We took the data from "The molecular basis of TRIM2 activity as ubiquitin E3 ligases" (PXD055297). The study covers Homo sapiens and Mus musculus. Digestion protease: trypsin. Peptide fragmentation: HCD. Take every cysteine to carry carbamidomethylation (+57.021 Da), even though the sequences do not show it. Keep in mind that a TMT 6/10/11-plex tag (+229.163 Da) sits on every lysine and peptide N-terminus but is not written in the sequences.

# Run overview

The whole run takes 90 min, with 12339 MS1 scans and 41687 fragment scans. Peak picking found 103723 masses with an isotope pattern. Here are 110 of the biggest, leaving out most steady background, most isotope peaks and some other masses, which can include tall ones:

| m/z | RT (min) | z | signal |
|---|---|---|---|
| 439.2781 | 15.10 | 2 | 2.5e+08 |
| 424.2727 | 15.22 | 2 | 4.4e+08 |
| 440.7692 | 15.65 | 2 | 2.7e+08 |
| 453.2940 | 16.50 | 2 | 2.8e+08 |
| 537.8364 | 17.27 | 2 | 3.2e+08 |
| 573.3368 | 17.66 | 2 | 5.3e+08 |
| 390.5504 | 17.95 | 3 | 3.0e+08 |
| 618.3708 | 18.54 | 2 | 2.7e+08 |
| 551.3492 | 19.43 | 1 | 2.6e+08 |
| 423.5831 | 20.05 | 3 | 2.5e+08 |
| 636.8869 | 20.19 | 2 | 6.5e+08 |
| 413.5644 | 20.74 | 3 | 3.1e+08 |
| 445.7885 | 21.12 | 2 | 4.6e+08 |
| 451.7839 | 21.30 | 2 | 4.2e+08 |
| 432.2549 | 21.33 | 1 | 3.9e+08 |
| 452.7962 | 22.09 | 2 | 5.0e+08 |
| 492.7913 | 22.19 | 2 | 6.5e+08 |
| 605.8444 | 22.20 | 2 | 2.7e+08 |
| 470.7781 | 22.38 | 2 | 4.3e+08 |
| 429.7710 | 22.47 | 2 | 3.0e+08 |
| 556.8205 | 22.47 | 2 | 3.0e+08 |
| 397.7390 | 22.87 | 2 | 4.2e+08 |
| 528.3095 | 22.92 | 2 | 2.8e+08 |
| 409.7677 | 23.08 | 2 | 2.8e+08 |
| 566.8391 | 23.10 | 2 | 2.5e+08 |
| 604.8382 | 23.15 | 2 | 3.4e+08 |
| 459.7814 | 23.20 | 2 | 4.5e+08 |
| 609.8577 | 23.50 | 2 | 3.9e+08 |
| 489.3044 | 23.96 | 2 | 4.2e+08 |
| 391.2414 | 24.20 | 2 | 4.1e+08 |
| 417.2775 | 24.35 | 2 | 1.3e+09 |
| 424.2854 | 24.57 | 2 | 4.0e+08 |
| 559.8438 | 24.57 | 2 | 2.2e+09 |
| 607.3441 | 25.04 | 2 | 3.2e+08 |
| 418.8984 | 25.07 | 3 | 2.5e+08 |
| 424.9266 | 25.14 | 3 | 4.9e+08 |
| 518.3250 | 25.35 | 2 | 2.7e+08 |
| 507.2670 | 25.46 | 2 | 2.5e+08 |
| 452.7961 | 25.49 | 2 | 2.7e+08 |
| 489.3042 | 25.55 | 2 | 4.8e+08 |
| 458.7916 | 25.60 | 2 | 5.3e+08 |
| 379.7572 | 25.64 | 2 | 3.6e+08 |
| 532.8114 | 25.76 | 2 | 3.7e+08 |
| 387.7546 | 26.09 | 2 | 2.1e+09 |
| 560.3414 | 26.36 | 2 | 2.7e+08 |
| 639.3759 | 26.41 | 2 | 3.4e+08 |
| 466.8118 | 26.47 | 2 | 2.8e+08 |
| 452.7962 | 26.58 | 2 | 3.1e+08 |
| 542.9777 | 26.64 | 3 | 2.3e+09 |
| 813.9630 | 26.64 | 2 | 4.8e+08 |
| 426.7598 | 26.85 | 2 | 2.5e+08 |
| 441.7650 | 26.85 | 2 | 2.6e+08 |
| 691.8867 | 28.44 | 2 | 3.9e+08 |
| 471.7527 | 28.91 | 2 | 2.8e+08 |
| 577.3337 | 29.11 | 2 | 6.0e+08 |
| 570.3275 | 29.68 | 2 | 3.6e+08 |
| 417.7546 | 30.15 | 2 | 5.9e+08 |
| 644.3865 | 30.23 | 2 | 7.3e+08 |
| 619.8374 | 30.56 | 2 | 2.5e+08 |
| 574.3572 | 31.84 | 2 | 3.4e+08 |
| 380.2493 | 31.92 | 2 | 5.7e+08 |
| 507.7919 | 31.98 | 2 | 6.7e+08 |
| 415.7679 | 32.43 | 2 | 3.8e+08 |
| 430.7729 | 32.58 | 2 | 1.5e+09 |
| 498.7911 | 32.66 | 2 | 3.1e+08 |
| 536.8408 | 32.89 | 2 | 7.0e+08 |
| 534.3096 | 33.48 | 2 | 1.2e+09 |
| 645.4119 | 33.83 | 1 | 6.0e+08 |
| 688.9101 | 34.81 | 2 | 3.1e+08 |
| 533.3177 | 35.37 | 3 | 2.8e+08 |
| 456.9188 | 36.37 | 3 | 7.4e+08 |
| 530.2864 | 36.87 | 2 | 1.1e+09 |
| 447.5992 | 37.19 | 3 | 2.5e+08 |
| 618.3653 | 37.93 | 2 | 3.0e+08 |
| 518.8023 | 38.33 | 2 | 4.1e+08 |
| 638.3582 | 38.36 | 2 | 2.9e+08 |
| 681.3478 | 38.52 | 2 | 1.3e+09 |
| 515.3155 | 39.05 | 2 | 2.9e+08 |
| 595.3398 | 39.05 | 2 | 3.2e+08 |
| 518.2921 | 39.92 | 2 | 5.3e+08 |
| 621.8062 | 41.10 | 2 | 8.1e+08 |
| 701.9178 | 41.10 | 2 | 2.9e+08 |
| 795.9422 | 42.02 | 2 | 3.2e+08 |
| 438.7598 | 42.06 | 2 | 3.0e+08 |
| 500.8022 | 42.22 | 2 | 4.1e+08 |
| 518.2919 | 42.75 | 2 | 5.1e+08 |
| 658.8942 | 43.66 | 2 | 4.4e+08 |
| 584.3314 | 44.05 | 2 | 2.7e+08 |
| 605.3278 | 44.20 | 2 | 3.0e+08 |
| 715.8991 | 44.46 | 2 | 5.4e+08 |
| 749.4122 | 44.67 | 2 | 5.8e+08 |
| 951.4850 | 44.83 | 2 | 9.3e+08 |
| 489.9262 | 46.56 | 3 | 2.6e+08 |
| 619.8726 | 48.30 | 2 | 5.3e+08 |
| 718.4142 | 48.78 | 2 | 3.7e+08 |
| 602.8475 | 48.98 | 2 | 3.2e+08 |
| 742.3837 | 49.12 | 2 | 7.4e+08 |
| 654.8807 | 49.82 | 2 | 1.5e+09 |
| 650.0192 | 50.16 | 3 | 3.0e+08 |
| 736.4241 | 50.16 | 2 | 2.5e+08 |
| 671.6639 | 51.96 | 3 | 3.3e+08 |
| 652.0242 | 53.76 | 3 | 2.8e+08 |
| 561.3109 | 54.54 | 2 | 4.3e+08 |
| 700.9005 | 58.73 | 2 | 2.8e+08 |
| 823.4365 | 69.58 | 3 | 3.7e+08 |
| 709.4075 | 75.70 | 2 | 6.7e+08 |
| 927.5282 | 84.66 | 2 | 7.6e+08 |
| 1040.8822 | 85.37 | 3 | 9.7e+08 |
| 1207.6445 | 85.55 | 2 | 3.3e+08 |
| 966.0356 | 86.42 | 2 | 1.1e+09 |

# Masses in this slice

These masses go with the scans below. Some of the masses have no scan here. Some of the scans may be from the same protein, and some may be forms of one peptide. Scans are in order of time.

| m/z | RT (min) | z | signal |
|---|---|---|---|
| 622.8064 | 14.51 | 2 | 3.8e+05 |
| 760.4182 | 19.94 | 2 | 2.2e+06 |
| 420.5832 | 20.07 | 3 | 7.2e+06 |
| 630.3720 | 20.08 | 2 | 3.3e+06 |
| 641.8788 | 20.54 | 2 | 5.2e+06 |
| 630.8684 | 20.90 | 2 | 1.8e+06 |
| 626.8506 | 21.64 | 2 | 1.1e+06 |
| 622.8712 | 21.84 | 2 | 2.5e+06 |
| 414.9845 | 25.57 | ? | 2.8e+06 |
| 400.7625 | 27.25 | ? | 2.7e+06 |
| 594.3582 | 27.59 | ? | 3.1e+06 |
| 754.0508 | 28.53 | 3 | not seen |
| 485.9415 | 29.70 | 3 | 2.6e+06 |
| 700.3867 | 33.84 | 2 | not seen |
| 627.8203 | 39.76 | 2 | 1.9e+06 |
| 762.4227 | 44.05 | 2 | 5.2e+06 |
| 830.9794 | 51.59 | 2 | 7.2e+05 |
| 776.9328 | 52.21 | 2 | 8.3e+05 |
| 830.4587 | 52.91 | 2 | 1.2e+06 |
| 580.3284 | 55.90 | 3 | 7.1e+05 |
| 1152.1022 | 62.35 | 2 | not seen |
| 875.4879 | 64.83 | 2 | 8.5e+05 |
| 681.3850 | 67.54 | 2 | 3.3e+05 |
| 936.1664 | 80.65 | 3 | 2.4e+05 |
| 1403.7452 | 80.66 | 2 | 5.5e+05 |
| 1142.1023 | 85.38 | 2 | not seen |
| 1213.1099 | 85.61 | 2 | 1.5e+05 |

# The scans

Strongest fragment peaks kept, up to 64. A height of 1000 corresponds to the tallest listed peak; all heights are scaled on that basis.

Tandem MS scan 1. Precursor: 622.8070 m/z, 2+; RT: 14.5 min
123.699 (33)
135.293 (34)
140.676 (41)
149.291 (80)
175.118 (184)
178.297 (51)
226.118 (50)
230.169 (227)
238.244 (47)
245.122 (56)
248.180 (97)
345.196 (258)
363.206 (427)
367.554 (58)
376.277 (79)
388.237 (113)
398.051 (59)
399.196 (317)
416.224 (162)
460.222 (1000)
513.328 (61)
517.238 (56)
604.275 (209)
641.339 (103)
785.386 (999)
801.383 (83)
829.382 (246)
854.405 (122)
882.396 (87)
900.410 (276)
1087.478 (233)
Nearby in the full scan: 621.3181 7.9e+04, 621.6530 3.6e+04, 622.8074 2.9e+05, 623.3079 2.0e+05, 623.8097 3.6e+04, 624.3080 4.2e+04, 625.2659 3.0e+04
Peak identities: 175.118 y1 +R; 416.224 y4 +PGS; 641.339 y6 +PQ; 785.386 y8 +GS; 900.410 y9 +N(deam); 345.196 b1 +D; 460.222 b2 +N(deam); 517.238 b3 +G; 604.275 b4 +S; 829.382 b6 +PQ; 245.122 y2-NH3; 399.196 y4-NH3; 882.396 y9-H2O; 226.118 internal PQ; 230.169 intact tag
Top hit: DN(deam)GSPQPGSR
Posterior probability: 99%
Other candidates: -
Source protein: Endoplasmic reticulum transmembrane helix translocase (Atp13a1, Q9EPE9)

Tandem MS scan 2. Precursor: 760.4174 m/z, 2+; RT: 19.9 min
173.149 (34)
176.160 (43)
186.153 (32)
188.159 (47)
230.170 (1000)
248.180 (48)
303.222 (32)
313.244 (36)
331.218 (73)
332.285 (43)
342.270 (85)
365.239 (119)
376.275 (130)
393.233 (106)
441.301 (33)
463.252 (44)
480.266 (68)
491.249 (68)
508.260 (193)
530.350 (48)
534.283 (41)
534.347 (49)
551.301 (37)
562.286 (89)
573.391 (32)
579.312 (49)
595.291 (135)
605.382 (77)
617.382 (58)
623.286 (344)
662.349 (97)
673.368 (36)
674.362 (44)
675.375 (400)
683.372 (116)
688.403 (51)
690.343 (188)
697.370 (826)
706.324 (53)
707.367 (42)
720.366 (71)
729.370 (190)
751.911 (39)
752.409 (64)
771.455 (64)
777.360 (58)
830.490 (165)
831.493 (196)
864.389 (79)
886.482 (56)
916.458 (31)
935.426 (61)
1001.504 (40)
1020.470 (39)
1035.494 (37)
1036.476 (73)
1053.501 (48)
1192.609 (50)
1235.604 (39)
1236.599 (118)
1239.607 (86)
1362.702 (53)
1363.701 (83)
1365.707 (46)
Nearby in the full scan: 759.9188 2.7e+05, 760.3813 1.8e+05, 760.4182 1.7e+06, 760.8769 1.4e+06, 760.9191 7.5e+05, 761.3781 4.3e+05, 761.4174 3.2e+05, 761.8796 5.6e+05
Peak identities: 376.275 y1 +K; 534.347 y3 +GT; 605.382 y4 +A; 830.490 y6 +PQ; 331.218 b1 +T; 491.249 b2 +C; 562.286 b3 +A; 690.343 b4 +Q; 303.222 a1; 463.252 a2; 662.349 a4; 751.911 precursor-NH3++; 230.170 intact tag; 752.409 precursor-NH3++ iso1
Top hit: TCAQPQAGTK
Posterior probability: 90%
Other candidates: -
Source protein: Armadillo repeat containing, X-linked 4 (Armcx4, E9PWM3)

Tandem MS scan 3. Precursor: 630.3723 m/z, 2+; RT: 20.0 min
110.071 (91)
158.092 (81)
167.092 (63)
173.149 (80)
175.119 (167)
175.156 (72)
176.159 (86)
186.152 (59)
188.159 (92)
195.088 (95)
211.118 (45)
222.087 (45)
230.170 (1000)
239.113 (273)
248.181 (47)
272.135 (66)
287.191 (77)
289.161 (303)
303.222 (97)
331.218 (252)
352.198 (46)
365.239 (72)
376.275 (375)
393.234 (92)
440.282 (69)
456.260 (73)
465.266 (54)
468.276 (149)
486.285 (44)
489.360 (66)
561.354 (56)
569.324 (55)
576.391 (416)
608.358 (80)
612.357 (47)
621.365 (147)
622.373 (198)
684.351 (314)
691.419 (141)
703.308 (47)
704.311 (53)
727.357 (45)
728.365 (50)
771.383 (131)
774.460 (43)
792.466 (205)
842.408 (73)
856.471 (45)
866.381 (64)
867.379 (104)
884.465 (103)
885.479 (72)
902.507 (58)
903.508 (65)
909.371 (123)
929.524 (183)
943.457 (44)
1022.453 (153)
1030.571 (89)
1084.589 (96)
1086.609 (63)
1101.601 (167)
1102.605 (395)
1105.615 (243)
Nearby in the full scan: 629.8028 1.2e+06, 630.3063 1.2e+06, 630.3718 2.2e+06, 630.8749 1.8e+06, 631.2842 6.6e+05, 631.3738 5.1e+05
Peak identities: 376.275 y1 +K; 489.360 y2 +I; 576.391 y3 +S; 691.419 y4 +D; 792.466 y5 +T; 929.524 y6 +H; 465.266 y6++; 331.218 b1 +T; 468.276 b2 +H; 569.324 b3 +T; 684.351 b4 +D; 771.383 b5 +S; 884.465 b6 +I; 774.460 y5-H2O; 456.260 y6-H2O++; 303.222 a1; 440.282 a2; 856.471 a6; 621.365 precursor-H2O++; 110.071 imm(H); 230.170 intact tag
Top hit: THTDSIK
Posterior probability: 99%
Other candidates: -
Source protein: Eukaryotic translation initiation factor 4E type 2 (Eif4e2, Q8BMB3)

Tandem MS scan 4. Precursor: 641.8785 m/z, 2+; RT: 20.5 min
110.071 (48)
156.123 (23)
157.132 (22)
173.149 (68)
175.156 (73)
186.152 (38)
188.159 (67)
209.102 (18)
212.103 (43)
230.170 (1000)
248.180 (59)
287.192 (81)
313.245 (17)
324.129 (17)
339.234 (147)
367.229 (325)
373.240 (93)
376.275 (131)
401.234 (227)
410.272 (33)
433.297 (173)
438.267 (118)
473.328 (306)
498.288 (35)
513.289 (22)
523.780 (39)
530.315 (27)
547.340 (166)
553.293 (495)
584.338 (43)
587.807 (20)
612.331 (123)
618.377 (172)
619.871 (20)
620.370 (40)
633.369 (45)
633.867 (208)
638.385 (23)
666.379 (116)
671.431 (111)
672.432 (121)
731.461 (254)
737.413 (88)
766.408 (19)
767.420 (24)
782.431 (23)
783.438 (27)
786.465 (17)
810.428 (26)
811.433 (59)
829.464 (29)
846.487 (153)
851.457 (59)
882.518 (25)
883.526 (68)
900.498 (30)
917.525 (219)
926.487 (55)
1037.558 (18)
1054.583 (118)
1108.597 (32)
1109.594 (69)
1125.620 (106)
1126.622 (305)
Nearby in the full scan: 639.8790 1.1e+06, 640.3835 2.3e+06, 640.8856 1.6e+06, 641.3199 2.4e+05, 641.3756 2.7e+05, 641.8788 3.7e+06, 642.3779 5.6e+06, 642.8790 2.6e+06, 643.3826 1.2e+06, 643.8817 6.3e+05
Peak identities: 376.275 y1 +K; 473.328 y2 +P; 671.431 y4 +PT; 882.518 y6 +PN; 287.192 b1 +G; 401.234 b2 +N; 498.288 b3 +P; 612.331 b4 +N; 810.428 b6 +PT; 373.240 a2; 584.338 a4; 782.431 a6; 633.369 precursor-NH3++; 230.170 intact tag
Top hit: GNPNPTPK
Posterior probability: 99%
Other candidates: -
Source protein: Armadillo repeat containing, X-linked 4 (Armcx4, E9PWM3)

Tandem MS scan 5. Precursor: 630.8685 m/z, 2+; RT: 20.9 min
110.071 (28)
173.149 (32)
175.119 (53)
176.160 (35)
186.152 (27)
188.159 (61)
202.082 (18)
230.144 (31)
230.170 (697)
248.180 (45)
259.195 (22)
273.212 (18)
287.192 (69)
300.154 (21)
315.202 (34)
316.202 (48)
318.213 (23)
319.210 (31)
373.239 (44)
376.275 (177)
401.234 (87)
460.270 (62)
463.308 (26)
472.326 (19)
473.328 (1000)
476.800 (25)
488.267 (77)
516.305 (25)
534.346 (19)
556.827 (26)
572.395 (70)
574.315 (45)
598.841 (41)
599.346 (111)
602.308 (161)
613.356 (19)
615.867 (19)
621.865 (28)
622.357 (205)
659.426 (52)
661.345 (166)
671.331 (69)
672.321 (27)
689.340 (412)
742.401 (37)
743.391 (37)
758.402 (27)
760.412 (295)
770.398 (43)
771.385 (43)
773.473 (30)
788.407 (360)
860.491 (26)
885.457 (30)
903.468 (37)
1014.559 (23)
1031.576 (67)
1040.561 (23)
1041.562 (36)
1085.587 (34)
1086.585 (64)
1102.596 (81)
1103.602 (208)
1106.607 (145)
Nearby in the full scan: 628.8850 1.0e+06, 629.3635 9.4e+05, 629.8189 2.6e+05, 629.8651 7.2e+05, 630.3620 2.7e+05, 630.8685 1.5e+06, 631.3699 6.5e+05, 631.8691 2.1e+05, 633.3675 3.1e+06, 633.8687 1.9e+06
Peak identities: 376.275 y1 +K; 473.328 y2 +P; 572.395 y3 +V; 659.426 y4 +S; 773.473 y5 +N; 287.192 b1 +G; 401.234 b2 +N; 488.267 b3 +S; 602.308 b4 +N; 689.340 b5 +S; 788.407 b6 +V; 885.457 b7 +P; 671.331 b5-H2O; 770.398 b6-H2O; 771.385 b6-NH3; 259.195 a1; 373.239 a2; 460.270 a3; 574.315 a4; 661.345 a5; 760.412 a6; 621.865 precursor-H2O++; 622.357 precursor-NH3++; 202.082 internal NS; 230.170 intact tag
Top hit: GNSNSVPK
Posterior probability: 99%
Other candidates: -
Source protein: Armadillo repeat containing, X-linked 4 (Armcx4, E9PWM3)

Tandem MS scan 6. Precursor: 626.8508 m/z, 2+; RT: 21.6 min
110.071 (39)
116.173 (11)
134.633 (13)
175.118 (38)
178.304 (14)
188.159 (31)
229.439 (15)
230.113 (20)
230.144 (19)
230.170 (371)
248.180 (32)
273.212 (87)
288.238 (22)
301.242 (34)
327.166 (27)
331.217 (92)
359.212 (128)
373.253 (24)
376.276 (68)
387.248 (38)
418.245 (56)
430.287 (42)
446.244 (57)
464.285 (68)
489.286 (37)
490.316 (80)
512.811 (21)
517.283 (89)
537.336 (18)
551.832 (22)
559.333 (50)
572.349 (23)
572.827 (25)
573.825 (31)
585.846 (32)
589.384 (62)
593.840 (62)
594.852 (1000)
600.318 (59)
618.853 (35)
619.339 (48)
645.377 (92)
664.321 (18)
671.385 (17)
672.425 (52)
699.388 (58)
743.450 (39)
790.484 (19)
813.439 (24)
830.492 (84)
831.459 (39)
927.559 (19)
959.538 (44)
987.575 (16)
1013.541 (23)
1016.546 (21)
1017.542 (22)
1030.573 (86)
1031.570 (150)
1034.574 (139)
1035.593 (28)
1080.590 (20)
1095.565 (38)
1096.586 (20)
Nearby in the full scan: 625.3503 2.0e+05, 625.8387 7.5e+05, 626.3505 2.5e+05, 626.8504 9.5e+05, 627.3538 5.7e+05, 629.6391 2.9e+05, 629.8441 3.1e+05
Peak identities: 376.276 y1 +K; 490.316 y2 +N; 589.384 y3 +V; 359.212 b1 +E; 446.244 b2 +S; 517.283 b3 +A; 664.321 b4 +M(ox); 672.425 y4-CH4SO; 830.492 y6-CH4SO; 600.318 b4-CH4SO; 699.388 b5-CH4SO; 331.217 a1; 418.245 a2; 489.286 a3; 594.852 precursor-CH4SO++; 230.170 intact tag
Top hit: ESAM(ox)VNK
Posterior probability: 99%
Other candidates: -
Source protein: High affinity cationic amino acid transporter 1 (Slc7a1, Q09143)

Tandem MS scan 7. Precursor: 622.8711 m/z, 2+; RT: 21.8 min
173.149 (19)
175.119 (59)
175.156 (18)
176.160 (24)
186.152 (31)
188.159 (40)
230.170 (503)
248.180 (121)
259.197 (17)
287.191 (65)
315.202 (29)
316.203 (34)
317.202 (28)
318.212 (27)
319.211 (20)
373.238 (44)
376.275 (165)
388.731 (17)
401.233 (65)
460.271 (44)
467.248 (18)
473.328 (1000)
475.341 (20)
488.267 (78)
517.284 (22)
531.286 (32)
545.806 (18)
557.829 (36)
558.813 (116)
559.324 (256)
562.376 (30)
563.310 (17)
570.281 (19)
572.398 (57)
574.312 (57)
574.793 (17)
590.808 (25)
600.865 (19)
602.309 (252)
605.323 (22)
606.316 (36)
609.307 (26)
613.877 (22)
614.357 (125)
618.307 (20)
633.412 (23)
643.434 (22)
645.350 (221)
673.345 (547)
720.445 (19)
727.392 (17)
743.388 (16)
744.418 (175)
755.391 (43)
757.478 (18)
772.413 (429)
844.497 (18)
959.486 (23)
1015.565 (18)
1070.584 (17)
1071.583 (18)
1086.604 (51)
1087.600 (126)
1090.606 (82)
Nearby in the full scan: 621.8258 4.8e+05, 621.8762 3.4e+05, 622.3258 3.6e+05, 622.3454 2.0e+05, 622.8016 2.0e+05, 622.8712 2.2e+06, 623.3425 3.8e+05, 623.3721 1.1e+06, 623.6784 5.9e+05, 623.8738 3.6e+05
Peak identities: 376.275 y1 +K; 473.328 y2 +P; 572.398 y3 +V; 643.434 y4 +A; 757.478 y5 +N; 287.191 b1 +G; 401.233 b2 +N; 488.267 b3 +S; 602.309 b4 +N; 673.345 b5 +A; 772.413 b6 +V; 755.391 b6-NH3; 259.197 a1; 373.238 a2; 460.271 a3; 574.312 a4; 645.350 a5; 744.418 a6; 614.357 precursor-NH3++; 230.170 intact tag
Top hit: GNSNAVPK
Posterior probability: 99%
Other candidates: -
Source protein: Armadillo repeat containing, X-linked 4 (Armcx4, E9PWM3)

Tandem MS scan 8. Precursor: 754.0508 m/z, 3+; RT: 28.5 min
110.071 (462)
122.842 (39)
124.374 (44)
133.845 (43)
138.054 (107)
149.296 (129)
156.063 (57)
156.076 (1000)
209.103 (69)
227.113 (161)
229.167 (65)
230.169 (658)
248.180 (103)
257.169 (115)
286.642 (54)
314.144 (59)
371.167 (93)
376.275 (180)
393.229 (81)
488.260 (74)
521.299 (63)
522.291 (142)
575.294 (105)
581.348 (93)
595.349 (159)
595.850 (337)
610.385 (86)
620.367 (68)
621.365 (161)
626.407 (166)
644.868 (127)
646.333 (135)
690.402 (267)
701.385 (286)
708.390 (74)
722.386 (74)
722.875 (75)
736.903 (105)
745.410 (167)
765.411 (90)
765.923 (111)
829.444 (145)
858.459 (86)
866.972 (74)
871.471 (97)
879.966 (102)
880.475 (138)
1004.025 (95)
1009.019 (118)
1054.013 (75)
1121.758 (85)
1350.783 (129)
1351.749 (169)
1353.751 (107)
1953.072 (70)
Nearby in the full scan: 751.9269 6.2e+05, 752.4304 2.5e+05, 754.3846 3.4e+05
Peak identities: 156.076 y1 +H; 227.113 y2 +A; 314.144 y3 +S; 371.167 y4 +G; 488.260 b3 +GNS; 575.294 b4 +S; 646.333 b5 +A; 745.410 b6 +V; 595.349 b8++ +SK; 701.385 b10++ +PD; 736.903 b11++ +A; 765.411 b12++ +G; 829.444 b14++ +AG; 879.966 b15++ +T; 209.103 y2-H2O; 110.071 imm(H); 230.169 intact tag; 880.475 b15++ iso1
Top hit: GNSSAVSKPDAGAGTMGSAH
Posterior probability: 99%
Other candidates: -
Source protein: Armadillo repeat containing, X-linked 4 (Armcx4, E9PWM3)

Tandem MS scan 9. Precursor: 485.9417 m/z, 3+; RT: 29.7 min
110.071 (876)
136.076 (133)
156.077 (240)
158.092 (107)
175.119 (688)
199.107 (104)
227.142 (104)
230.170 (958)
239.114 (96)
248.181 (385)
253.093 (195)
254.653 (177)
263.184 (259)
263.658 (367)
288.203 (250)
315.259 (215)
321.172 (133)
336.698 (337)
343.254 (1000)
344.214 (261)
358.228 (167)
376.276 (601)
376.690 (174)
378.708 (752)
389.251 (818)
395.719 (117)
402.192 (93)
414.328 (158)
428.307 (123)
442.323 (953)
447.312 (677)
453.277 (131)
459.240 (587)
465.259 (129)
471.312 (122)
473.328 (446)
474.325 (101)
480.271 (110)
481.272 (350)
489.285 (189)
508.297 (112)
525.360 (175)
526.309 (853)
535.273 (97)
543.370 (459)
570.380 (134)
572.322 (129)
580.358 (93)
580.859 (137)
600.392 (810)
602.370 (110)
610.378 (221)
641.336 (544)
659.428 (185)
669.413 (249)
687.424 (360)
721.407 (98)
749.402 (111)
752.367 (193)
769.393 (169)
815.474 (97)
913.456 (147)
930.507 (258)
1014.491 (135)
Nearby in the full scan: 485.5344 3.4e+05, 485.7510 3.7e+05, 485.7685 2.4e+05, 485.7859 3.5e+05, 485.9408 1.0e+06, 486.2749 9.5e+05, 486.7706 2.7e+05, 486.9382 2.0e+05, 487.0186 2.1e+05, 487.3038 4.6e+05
Peak identities: 175.119 y1 +R; 288.203 y2 +L; 389.251 y3 +T; 526.309 y4 +H; 263.658 y4++; 641.336 y5 +D; 321.172 y5++; 769.393 y6 +Q; 913.456 y8 +GS; 1014.491 y9 +T; 343.254 b1 +L; 442.323 b2 +V; 543.370 b3 +T; 600.392 b4 +G; 687.424 b5 +S; 930.507 b7 +QD; 158.092 y1-NH3; 508.297 y4-H2O; 254.653 y4-H2O++; 752.367 y6-NH3; 376.690 y6-NH3++; 525.360 b3-H2O; 669.413 b5-H2O; 315.259 a1; 414.328 a2; 659.428 a5; 480.271 precursor-NH3+++; 239.114 internal HT; 253.093 internal DH; 110.071 imm(H); 230.170 intact tag
Top hit: LVTGSQDHTLR
Posterior probability: 99%
Other candidates: -
Source protein: Sterol regulatory element-binding protein cleavage-activating protein (Scap, Q6GQT6)

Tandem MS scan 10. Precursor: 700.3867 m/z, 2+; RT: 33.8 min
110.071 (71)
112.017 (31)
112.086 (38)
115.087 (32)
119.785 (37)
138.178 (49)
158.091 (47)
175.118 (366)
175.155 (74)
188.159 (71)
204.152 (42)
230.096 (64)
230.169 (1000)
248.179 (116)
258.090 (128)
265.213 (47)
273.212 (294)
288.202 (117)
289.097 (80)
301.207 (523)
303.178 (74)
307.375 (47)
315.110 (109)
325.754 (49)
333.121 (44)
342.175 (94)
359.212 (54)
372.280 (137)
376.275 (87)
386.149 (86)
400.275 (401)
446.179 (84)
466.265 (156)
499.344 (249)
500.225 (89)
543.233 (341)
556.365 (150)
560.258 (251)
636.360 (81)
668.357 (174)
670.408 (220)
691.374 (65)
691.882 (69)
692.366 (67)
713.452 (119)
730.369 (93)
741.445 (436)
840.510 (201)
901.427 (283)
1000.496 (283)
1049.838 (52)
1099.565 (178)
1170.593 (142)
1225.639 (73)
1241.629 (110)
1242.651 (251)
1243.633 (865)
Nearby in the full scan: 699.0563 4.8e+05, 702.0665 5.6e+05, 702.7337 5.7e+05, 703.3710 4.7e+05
Peak identities: 175.118 y1 +R; 303.178 y3 +GA; 560.258 y5 +PC; 730.369 y7 +AV; 901.427 y9 +GN; 1000.496 y10 +V; 1099.565 y11 +V; 301.207 b1 +A; 400.275 b2 +V; 499.344 b3 +V; 556.365 b4 +G; 670.408 b5 +N; 741.445 b6 +A; 840.510 b7 +V; 1225.639 b11; 158.091 y1-NH3; 446.179 y4-NH3; 543.233 y5-NH3; 273.212 a1; 372.280 a2; 713.452 a6; 691.374 precursor-H2O++; 691.882 precursor-NH3++; 230.096 internal PC-CO; 258.090 internal PC; 289.097 internal CGA; 315.110 internal PCG; 342.175 internal VGNA; 386.149 internal PCGA; 112.086 imm(R-NH3); 230.169 intact tag
Top hit: AVVGNAVPCGAR
Posterior probability: 99%
Other candidates: -
Source protein: Endoplasmic reticulum transmembrane helix translocase (Atp13a1, Q9EPE9)

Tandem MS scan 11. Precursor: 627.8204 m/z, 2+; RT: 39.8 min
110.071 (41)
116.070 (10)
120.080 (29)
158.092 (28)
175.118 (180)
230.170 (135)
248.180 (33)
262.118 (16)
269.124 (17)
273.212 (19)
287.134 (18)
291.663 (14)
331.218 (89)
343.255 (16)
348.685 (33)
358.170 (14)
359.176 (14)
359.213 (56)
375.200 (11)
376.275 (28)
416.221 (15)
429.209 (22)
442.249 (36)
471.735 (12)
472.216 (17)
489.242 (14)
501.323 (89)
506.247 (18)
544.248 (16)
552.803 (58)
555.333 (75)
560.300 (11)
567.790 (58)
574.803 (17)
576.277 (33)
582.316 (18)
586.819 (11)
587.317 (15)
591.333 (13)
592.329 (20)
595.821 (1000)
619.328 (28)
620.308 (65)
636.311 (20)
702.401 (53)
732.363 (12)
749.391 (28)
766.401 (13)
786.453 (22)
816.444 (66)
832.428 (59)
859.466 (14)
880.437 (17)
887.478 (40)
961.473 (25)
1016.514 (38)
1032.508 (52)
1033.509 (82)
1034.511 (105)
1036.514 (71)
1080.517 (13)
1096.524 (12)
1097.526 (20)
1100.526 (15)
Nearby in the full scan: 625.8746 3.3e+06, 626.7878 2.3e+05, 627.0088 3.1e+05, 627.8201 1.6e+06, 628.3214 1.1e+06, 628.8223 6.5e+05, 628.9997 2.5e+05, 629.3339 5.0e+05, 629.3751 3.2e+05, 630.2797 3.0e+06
Peak identities: 175.118 y1 +R; 375.200 y3 +AE; 489.242 y4 +N; 636.311 y5 +F; 749.391 y6 +I; 359.213 b1 +E; 506.247 b2 +M(ox); 619.328 b3 +I; 766.401 b4 +F; 880.437 b5 +N; 1080.517 b7 +AE; 158.092 y1-NH3; 287.134 y2-NH3; 358.170 y3-NH3; 472.216 y4-NH3; 732.363 y6-NH3; 832.428 y7-CH4SO; 442.249 b2-CH4SO; 555.333 b3-CH4SO; 702.401 b4-CH4SO; 816.444 b5-CH4SO; 887.478 b6-CH4SO; 331.218 a1; 591.333 a3; 595.821 precursor-CH4SO++; 120.080 imm(F); 230.170 intact tag
Top hit: EM(ox)IFNAER
Posterior probability: 99%
Other candidates: -
Source protein: Amyloid beta precursor like protein 2 (Aplp2, Q06335)

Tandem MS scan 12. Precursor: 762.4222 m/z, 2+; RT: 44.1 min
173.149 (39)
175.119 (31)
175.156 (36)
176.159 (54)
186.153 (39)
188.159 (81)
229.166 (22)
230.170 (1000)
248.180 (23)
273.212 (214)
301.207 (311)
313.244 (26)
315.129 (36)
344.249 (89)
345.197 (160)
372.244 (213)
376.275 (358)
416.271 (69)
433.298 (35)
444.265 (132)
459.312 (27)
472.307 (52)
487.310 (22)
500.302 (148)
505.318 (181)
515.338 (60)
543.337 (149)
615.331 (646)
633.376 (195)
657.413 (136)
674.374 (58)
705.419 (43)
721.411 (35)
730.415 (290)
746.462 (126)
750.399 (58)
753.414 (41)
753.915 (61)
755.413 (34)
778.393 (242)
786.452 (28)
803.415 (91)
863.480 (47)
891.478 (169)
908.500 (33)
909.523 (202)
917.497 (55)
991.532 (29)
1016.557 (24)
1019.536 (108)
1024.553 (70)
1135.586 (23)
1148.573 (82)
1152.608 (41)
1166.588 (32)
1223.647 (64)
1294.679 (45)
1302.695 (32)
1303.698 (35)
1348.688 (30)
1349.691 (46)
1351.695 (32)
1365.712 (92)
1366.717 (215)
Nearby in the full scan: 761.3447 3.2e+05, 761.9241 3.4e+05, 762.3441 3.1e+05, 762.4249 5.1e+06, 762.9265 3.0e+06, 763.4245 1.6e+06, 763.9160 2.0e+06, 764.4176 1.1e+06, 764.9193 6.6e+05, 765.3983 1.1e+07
Peak identities: 376.275 y1 +K; 505.318 y2 +E; 633.376 y3 +Q; 746.462 y4 +L; 909.523 y5 +Y; 1024.553 y6 +D; 1152.608 y7 +Q; 1223.647 y8 +A; 301.207 b1 +A; 372.244 b2 +A; 500.302 b3 +Q; 615.331 b4 +D; 778.393 b5 +Y; 891.478 b6 +L; 1019.536 b7 +Q; 1148.573 b8 +E; 487.310 y2-H2O; 1135.586 y7-NH3; 273.212 a1; 344.249 a2; 472.307 a3; 750.399 a5; 863.480 a6; 753.414 precursor-H2O++; 753.915 precursor-NH3++; 315.129 internal AQD; 230.170 intact tag
Top hit: AAQDYLQEK
Posterior probability: 90%
Other candidates: -
Source protein: HEAT repeat-containing protein 5B (Heatr5b, Q8C547)

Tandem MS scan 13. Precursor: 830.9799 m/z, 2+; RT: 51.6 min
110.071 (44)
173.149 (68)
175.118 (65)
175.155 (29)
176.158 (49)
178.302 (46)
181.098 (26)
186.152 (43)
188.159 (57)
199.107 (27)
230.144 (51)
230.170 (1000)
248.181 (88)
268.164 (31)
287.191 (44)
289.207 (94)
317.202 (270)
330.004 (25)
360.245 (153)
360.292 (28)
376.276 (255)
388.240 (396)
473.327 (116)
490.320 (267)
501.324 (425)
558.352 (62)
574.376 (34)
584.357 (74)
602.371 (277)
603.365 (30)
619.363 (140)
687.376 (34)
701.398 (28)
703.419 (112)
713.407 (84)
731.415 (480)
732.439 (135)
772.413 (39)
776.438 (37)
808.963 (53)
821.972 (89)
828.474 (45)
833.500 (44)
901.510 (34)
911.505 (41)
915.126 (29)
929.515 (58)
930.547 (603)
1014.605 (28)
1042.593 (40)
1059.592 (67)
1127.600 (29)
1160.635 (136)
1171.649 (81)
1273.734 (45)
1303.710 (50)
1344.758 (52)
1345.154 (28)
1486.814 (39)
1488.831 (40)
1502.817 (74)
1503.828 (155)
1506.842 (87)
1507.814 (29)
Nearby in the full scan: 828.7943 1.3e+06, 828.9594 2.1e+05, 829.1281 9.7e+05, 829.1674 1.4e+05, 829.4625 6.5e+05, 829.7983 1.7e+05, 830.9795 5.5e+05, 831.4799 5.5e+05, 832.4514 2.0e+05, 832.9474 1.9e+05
Peak identities: 376.276 y1 +K; 490.320 y2 +N; 619.363 y3 +E; 732.439 y4 +L; 833.500 y5 +T; 930.547 y6 +P; 1059.592 y7 +E; 1160.635 y8 +T; 1273.734 y9 +L; 1344.758 y10 +A; 317.202 b1 +S; 388.240 b2 +A; 501.324 b3 +L; 602.371 b4 +T; 731.415 b5 +E; 828.474 b6 +P; 929.515 b7 +T; 1042.593 b8 +L; 1171.649 b9 +E; 584.357 b4-H2O; 713.407 b5-H2O; 911.505 b7-H2O; 289.207 a1; 360.245 a2; 473.327 a3; 574.376 a4; 703.419 a5; 1014.605 a8; 821.972 precursor-H2O++; 181.098 internal PT-H2O; 199.107 internal PT; 230.170 intact tag
Top hit: SALTEPTLENK
Posterior probability: 99%
Other candidates: -
Source protein: E3 ubiquitin-protein ligase MARCHF8 (Marchf8, Q9DBD2)

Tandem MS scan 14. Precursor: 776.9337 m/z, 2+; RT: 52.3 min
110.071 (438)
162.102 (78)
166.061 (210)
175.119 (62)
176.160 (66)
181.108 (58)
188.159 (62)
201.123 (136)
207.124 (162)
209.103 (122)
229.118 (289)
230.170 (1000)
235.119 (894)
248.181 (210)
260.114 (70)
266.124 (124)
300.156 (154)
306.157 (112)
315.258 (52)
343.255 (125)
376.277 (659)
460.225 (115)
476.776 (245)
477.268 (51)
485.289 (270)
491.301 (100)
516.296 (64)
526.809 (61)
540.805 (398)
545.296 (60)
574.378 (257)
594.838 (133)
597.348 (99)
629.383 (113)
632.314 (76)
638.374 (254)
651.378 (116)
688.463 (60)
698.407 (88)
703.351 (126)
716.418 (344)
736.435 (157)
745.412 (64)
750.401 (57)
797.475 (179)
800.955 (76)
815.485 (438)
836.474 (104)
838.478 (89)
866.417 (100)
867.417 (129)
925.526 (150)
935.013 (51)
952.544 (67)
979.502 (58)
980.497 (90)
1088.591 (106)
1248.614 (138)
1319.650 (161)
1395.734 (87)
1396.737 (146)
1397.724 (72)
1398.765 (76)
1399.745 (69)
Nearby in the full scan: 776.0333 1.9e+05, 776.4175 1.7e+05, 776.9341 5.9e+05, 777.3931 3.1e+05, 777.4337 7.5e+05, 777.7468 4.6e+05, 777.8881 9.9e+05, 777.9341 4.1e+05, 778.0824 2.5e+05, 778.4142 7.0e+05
Peak identities: 376.277 y1 +K; 574.378 y3 +PT; 460.225 b2 +DD; 632.314 b4 +TA; 703.351 b5 +A; 866.417 b6 +Y; 979.502 b7 +L; 230.170 intact tag
Top hit: DDTAAYLPTK
Posterior probability: 90%
Other candidates: -
Source protein: HEAT repeat-containing protein 5B (Heatr5b, Q8C547)

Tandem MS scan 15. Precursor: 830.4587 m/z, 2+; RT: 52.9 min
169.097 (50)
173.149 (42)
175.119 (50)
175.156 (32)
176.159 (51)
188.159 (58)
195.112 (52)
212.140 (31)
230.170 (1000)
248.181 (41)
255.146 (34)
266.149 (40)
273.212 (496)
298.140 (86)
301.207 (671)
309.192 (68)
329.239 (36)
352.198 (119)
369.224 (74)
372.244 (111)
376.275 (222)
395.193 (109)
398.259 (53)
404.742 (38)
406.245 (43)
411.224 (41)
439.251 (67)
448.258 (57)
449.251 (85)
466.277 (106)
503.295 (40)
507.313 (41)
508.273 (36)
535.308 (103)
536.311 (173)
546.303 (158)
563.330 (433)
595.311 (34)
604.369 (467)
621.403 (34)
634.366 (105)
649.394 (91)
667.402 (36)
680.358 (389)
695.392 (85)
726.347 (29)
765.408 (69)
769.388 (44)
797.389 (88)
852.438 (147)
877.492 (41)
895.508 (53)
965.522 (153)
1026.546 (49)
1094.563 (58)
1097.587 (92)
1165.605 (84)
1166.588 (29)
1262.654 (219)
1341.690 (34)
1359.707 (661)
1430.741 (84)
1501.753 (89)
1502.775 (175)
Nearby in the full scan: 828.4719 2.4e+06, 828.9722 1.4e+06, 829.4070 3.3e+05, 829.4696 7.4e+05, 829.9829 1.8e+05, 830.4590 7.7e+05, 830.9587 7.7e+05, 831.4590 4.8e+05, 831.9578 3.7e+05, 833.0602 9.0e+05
Peak identities: 175.119 y1 +R; 369.224 y3 +PP; 466.277 y4 +P; 563.330 y5 +P; 634.366 y6 +A; 765.408 y7 +M; 852.438 y8 +S; 965.522 y9 +L; 1094.563 y10 +E; 1165.605 y11 +A; 1262.654 y12 +P; 1359.707 y13 +P; 680.358 y13++; 301.207 b1 +A; 398.259 b2 +P; 695.392 b5 +PAE; 895.508 b7 +LS; 1026.546 b8 +M; 1097.587 b9 +A; 255.146 y2-NH3; 352.198 y3-NH3; 449.251 y4-NH3; 546.303 y5-NH3; 1341.690 y13-H2O; 877.492 b7-H2O; 273.212 a1; 169.097 internal PA; 195.112 internal PP; 266.149 internal PPA; 298.140 internal PAE; 395.193 internal PPAE; 411.224 internal PAEL; 508.273 internal PPAEL; 595.311 internal PPAELS; 230.170 intact tag
Top hit: APPAELSMAPPPPR
Posterior probability: 99%
Other candidates: -
Source protein: E3 ubiquitin-protein ligase Hakai (Cbll1, A0A1X7SB71)

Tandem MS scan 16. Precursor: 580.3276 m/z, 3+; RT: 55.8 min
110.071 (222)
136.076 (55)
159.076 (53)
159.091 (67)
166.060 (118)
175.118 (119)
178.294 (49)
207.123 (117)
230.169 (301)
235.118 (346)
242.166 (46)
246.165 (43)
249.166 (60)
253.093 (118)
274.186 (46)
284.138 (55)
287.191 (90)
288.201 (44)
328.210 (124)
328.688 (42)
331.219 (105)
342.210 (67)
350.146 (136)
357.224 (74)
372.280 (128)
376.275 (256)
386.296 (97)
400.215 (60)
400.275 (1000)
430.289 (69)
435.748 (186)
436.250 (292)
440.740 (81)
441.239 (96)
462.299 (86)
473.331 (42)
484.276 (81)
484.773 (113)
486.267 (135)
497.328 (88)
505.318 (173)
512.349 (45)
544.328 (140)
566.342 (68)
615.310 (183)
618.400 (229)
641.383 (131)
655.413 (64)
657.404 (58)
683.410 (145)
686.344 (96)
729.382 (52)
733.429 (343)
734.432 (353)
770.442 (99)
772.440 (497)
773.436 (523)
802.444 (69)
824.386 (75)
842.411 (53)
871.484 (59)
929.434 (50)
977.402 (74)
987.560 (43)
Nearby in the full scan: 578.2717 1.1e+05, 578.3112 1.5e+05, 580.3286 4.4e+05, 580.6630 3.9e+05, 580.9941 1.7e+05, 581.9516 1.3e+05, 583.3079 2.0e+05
Peak identities: 376.275 y1 +K; 505.318 y2 +E; 618.400 y3 +L; 733.429 y4 +D; 435.748 y5++ +H; 484.276 y6++ +P; 331.219 b1 +T; 430.289 b2 +V; 544.328 b3 +N; 772.440 b5 +LD; 350.146 internal DPH; 110.071 imm(H); 230.169 intact tag
Top hit: TVNLDPHDLEK
Posterior probability: 99%
Other candidates: -
Source protein: Armadillo repeat containing, X-linked 4 (Armcx4, E9PWM3)

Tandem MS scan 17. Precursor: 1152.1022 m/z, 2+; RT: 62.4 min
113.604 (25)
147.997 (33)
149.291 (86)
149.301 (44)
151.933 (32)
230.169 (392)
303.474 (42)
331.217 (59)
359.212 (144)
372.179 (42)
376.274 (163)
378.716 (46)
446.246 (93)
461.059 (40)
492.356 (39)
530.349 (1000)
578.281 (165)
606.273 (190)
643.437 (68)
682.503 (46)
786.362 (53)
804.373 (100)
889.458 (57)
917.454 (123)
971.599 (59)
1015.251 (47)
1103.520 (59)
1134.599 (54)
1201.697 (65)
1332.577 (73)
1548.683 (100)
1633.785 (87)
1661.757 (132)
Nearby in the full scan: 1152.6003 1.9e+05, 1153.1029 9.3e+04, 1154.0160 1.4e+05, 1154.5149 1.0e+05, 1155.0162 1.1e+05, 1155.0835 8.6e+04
Peak identities: 376.274 y1 +K; 530.349 y3 +PG; 643.437 y4 +I; 971.599 y8; 359.212 b1 +E; 446.246 b2 +S; 606.273 b3 +C; 804.373 b5 +PT; 917.454 b6 +L; 1103.520 b8 +GE; 1332.577 b11 +GGD; 786.362 b5-H2O; 331.217 a1; 578.281 a3; 889.458 a6; 230.169 intact tag
Top hit: ESCPTLGEGGDTGGLIPGK
Posterior probability: 99%
Other candidates: -
Source protein: HEAT repeat-containing protein 5B (Heatr5b, Q8C547)

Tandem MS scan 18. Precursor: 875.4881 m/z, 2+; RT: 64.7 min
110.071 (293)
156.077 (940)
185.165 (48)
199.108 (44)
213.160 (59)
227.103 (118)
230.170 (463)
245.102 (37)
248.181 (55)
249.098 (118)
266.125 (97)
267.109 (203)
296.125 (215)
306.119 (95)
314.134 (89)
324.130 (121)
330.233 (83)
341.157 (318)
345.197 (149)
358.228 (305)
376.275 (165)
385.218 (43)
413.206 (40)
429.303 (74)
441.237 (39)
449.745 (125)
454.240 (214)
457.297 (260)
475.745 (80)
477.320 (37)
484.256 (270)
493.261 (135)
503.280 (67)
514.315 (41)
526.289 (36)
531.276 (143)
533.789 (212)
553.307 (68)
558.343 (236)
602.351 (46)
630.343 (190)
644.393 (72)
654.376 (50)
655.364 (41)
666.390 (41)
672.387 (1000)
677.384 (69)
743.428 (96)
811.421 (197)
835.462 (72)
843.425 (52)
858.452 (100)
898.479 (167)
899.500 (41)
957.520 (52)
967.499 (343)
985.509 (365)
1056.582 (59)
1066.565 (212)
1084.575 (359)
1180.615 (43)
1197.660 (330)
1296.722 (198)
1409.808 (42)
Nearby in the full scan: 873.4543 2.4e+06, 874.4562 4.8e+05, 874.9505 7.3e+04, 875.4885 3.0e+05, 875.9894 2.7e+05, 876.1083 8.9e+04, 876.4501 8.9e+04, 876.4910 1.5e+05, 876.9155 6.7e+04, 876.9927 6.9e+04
Peak identities: 156.077 y1 +H; 341.157 y3 +GQ; 454.240 y4 +I; 553.307 y5 +V; 666.390 y6 +L; 358.228 b1 +Q; 457.297 b2 +V; 558.343 b3 +T; 672.387 b4 +N; 898.479 b6 +PE; 985.509 b7 +S; 1084.575 b8 +V; 1197.660 b9 +L; 1296.722 b10 +V; 1409.808 b11 +I; 266.125 y2-H2O; 267.109 y2-NH3; 324.130 y3-NH3; 835.462 y8-NH3; 531.276 y10-NH3++; 654.376 b4-H2O; 655.364 b4-NH3; 967.499 b7-H2O; 1066.565 b8-H2O; 330.233 a1; 429.303 a2; 644.393 a4; 957.520 a7; 1056.582 a8; 185.165 internal VL-CO; 199.108 internal PE-CO; 213.160 internal VL; 227.103 internal PE; 296.125 internal PES-H2O; 314.134 internal PES; 526.289 internal PESVL; 110.071 imm(H); 230.170 intact tag
Top hit: QVTNPESVLVIGQH
Posterior probability: 99%
Other candidates: -
Source protein: Tyrosine--tRNA ligase, mitochondrial (Yars2, Q8BYL4)

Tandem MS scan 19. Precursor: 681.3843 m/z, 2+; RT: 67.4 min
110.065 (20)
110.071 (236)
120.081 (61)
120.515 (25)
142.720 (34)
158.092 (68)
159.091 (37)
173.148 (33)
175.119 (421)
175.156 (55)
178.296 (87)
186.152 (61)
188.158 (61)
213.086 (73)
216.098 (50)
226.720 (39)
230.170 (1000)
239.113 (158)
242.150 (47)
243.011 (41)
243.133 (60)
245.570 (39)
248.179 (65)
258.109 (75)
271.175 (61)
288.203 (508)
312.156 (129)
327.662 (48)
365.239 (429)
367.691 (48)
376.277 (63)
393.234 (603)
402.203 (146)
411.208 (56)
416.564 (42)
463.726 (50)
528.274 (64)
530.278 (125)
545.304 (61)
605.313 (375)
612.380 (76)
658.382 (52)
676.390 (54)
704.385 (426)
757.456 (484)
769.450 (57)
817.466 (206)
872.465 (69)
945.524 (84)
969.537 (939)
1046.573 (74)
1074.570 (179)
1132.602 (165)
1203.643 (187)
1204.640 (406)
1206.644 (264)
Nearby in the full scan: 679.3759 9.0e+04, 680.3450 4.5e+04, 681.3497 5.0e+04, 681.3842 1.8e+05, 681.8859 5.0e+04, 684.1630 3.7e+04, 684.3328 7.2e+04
Peak identities: 175.119 y1 +R; 288.203 y2 +L; 545.304 y4 +QE; 658.382 y5 +I; 757.456 y6 +V; 969.537 y8 +PD; 393.234 b1 +Y; 605.313 b3 +PD; 704.385 b4 +V; 817.466 b5 +I; 945.524 b6 +Q; 1074.570 b7 +E; 158.092 y1-NH3; 271.175 y2-NH3; 528.274 y4-NH3; 365.239 a1; 676.390 a4; 1046.573 a7; 213.086 internal PD; 242.150 internal IQ; 243.133 internal EL; 258.109 internal QE; 312.156 internal PDV; 230.170 intact tag
Top hit: YPDVIQELR
Posterior probability: 99%
Other candidates: -
Source protein: Metal transporter CNNM4 (Cnnm4, Q69ZF7)

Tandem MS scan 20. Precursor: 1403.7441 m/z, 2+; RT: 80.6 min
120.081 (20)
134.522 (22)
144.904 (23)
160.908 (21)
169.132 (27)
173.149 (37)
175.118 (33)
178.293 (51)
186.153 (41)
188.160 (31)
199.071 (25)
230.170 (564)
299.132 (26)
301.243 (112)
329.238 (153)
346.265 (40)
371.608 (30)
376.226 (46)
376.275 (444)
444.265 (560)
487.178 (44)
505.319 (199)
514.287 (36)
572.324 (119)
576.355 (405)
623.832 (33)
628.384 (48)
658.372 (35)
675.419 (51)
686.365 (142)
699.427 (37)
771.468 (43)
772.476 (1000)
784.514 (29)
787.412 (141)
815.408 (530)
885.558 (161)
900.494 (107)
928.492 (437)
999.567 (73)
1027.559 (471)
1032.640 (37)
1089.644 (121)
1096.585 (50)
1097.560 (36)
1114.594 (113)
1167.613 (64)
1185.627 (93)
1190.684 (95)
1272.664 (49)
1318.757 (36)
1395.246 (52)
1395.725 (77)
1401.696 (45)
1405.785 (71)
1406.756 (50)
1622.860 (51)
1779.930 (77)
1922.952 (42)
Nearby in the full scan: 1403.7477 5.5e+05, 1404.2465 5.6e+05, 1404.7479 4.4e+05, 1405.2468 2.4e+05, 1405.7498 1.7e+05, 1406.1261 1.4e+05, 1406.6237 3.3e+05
Peak identities: 376.275 y1 +K; 505.319 y2 +E; 576.355 y3 +A; 675.419 y4 +V; 772.476 y5 +P; 885.558 y6 +L; 1089.644 y8 +GF; 1318.757 y10 +QT; 1405.785 y11 +S; 1779.930 y15; 329.238 b1 +V; 444.265 b2 +D; 572.324 b3 +Q; 686.365 b4 +N; 815.408 b5 +E; 928.492 b6 +L; 1027.559 b7 +V; 1114.594 b8 +S; 1185.627 b9 +A; 1272.664 b10 +S; 1401.696 b11 +E; 1096.585 b8-H2O; 1097.560 b8-NH3; 1167.613 b9-H2O; 301.243 a1; 658.372 a4; 787.412 a5; 900.494 a6; 999.567 a7; 487.178 internal DQNE; 120.081 imm(F); 230.170 intact tag
Top hit: VDQNELVSASESQTGFLPVAEK
Posterior probability: 99%
Other candidates: -
Source protein: High affinity cationic amino acid transporter 1 (Slc7a1, Q09143)

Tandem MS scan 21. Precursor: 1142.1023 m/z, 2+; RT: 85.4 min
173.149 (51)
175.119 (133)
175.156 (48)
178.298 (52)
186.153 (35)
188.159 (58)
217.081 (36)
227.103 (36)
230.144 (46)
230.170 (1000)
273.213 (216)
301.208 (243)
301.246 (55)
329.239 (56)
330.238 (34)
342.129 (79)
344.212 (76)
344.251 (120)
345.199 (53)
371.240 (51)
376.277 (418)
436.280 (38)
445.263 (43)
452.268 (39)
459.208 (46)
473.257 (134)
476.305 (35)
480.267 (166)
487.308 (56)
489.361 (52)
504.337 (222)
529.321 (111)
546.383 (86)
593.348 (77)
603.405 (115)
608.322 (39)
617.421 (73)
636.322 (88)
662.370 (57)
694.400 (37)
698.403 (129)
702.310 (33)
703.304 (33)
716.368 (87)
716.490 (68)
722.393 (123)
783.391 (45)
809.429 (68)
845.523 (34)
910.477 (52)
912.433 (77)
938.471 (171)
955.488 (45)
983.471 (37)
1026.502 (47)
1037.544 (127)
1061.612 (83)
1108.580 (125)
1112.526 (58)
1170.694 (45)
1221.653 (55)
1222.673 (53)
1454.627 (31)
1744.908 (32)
Peak identities: 376.277 y1 +K; 489.361 y2 +I; 546.383 y3 +G; 617.421 y4 +A; 716.490 y5 +V; 1170.694 y9; 344.212 b1 +N; 473.257 b2 +E; 636.322 b3 +Y; 783.391 b4 +F; 912.433 b5 +E; 983.471 b6 +A; 445.263 a2; 608.322 a3; 342.129 internal PED; 230.170 intact tag
Top hit: NEYFEAEPEDLVAGIK isolated at M+1
Posterior probability: 99%
Other candidates: -
Source protein: Phospholipid-transporting ATPase ABCA3 (Abca3, Q8R420)

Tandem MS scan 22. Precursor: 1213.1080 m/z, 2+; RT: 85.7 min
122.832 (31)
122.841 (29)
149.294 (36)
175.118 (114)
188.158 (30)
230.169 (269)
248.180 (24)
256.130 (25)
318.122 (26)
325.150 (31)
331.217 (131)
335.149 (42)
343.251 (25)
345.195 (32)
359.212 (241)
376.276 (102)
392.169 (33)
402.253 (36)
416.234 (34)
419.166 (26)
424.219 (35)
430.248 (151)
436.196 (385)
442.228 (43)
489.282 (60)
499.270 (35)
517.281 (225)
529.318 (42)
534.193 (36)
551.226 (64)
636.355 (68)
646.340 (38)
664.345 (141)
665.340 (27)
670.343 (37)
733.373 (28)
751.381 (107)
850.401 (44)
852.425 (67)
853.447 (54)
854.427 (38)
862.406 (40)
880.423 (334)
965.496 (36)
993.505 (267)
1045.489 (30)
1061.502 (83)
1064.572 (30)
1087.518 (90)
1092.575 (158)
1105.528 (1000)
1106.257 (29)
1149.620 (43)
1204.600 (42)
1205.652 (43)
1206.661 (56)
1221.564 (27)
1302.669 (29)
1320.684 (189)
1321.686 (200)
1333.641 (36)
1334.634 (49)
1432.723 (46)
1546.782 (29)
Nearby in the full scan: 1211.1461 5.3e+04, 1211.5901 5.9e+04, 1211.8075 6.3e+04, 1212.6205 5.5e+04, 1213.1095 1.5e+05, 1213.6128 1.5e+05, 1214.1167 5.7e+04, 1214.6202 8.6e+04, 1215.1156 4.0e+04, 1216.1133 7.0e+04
Peak identities: 175.118 y1 +R; 335.149 y2 +C; 436.196 y3 +T; 551.226 y4 +D; 850.401 y7 +SVI; 1105.528 y10 +PGT; 1333.641 y12 +LD; 359.212 b1 +E; 430.248 b2 +A; 517.281 b3 +S; 664.345 b4 +F; 751.381 b5 +S; 880.423 b6 +E; 993.505 b7 +L; 1092.575 b8 +V; 1205.652 b9 +L; 1320.684 b10 +D; 318.122 y2-NH3; 419.166 y3-NH3; 534.193 y4-NH3; 1087.518 y10-H2O; 499.270 b3-H2O; 646.340 b4-H2O; 733.373 b5-H2O; 862.406 b6-H2O; 1302.669 b10-H2O; 331.217 a1; 402.253 a2; 489.282 a3; 636.355 a4; 852.425 a6; 1204.600 precursor-NH3++; 256.130 internal PGT; 442.228 internal PGTSV; 230.169 intact tag; 1206.661 b9 iso1; 1321.686 b10 iso1; 1334.634 y12 iso1
Top hit: EASFSELVLDPGTSVIDTCR
Posterior probability: 99%
Other candidates: -
Source protein: Tyrosine--tRNA ligase, mitochondrial (Yars2, Q8BYL4)

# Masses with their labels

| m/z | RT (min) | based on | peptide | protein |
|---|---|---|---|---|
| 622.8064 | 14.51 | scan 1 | DN(deam)GSPQPGSR | Atp13a1 |
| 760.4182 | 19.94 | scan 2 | TCAQPQAGTK | Armcx4 |
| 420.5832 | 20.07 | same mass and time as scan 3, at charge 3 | THTDSIK | Eif4e2 |
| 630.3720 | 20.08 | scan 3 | THTDSIK | Eif4e2 |
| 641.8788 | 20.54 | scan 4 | GNPNPTPK | Armcx4 |
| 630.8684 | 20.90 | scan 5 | GNSNSVPK | Armcx4 |
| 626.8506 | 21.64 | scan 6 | ESAM(ox)VNK | Slc7a1 |
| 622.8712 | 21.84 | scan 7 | GNSNAVPK | Armcx4 |
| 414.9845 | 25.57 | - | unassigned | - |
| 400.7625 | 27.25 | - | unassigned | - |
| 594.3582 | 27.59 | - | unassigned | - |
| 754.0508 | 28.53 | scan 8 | GNSSAVSKPDAGAGTMGSAH | Armcx4 |
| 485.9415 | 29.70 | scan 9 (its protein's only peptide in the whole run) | LVTGSQDHTLR | Scap (rests on one peptide) |
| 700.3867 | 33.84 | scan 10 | AVVGNAVPCGAR | Atp13a1 |
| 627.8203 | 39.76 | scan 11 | EM(ox)IFNAER | Aplp2 |
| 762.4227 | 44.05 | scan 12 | AAQDYLQEK | Heatr5b |
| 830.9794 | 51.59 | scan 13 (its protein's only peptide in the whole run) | SALTEPTLENK | Marchf8 (rests on one peptide) |
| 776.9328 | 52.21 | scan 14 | DDTAAYLPTK | Heatr5b |
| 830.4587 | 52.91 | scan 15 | APPAELSMAPPPPR | Cbll1 |
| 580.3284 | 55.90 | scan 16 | TVNLDPHDLEK | Armcx4 |
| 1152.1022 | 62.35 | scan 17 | ESCPTLGEGGDTGGLIPGK | Heatr5b |
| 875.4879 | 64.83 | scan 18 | QVTNPESVLVIGQH | Yars2 |
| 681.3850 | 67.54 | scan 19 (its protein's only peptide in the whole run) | YPDVIQELR | Cnnm4 (rests on one peptide) |
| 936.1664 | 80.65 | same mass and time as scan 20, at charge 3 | VDQNELVSASESQTGFLPVAEK | Slc7a1 |
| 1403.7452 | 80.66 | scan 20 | VDQNELVSASESQTGFLPVAEK | Slc7a1 |
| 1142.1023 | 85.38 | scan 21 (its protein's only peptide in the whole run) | NEYFEAEPEDLVAGIK isolated at M+1 | Abca3 (rests on one peptide) |
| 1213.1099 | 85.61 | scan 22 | EASFSELVLDPGTSVIDTCR | Yars2 |

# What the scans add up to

- Scans 1 and 10: 2 peptides of Endoplasmic reticulum transmembrane helix translocase (Atp13a1, Q9EPE9). These scans cover residues 2-13 and 19-28 of its 1200 residues.
- Scans 2, 4, 5, 7, 8 and 16: 6 peptides of Armadillo repeat containing, X-linked 4 (Armcx4, E9PWM3). These scans cover residues 523-532, 587-594, 702-721, 742-749, 776-783 and 2101-2111 of its 2356 residues.
- Scans 6 and 20: 2 peptides of High affinity cationic amino acid transporter 1 (Slc7a1, Q09143). These scans cover residues 185-191 and 446-467 of its 622 residues.
- Scans 12, 14 and 17: 3 peptides of HEAT repeat-containing protein 5B (Heatr5b, Q8C547). These scans cover residues 103-112, 1671-1679 and 1691-1709 of its 2070 residues.
- Scans 18 and 22: 2 peptides of Tyrosine--tRNA ligase, mitochondrial (Yars2, Q8BYL4). These scans cover residues 390-409 and 435-448 of its 472 residues.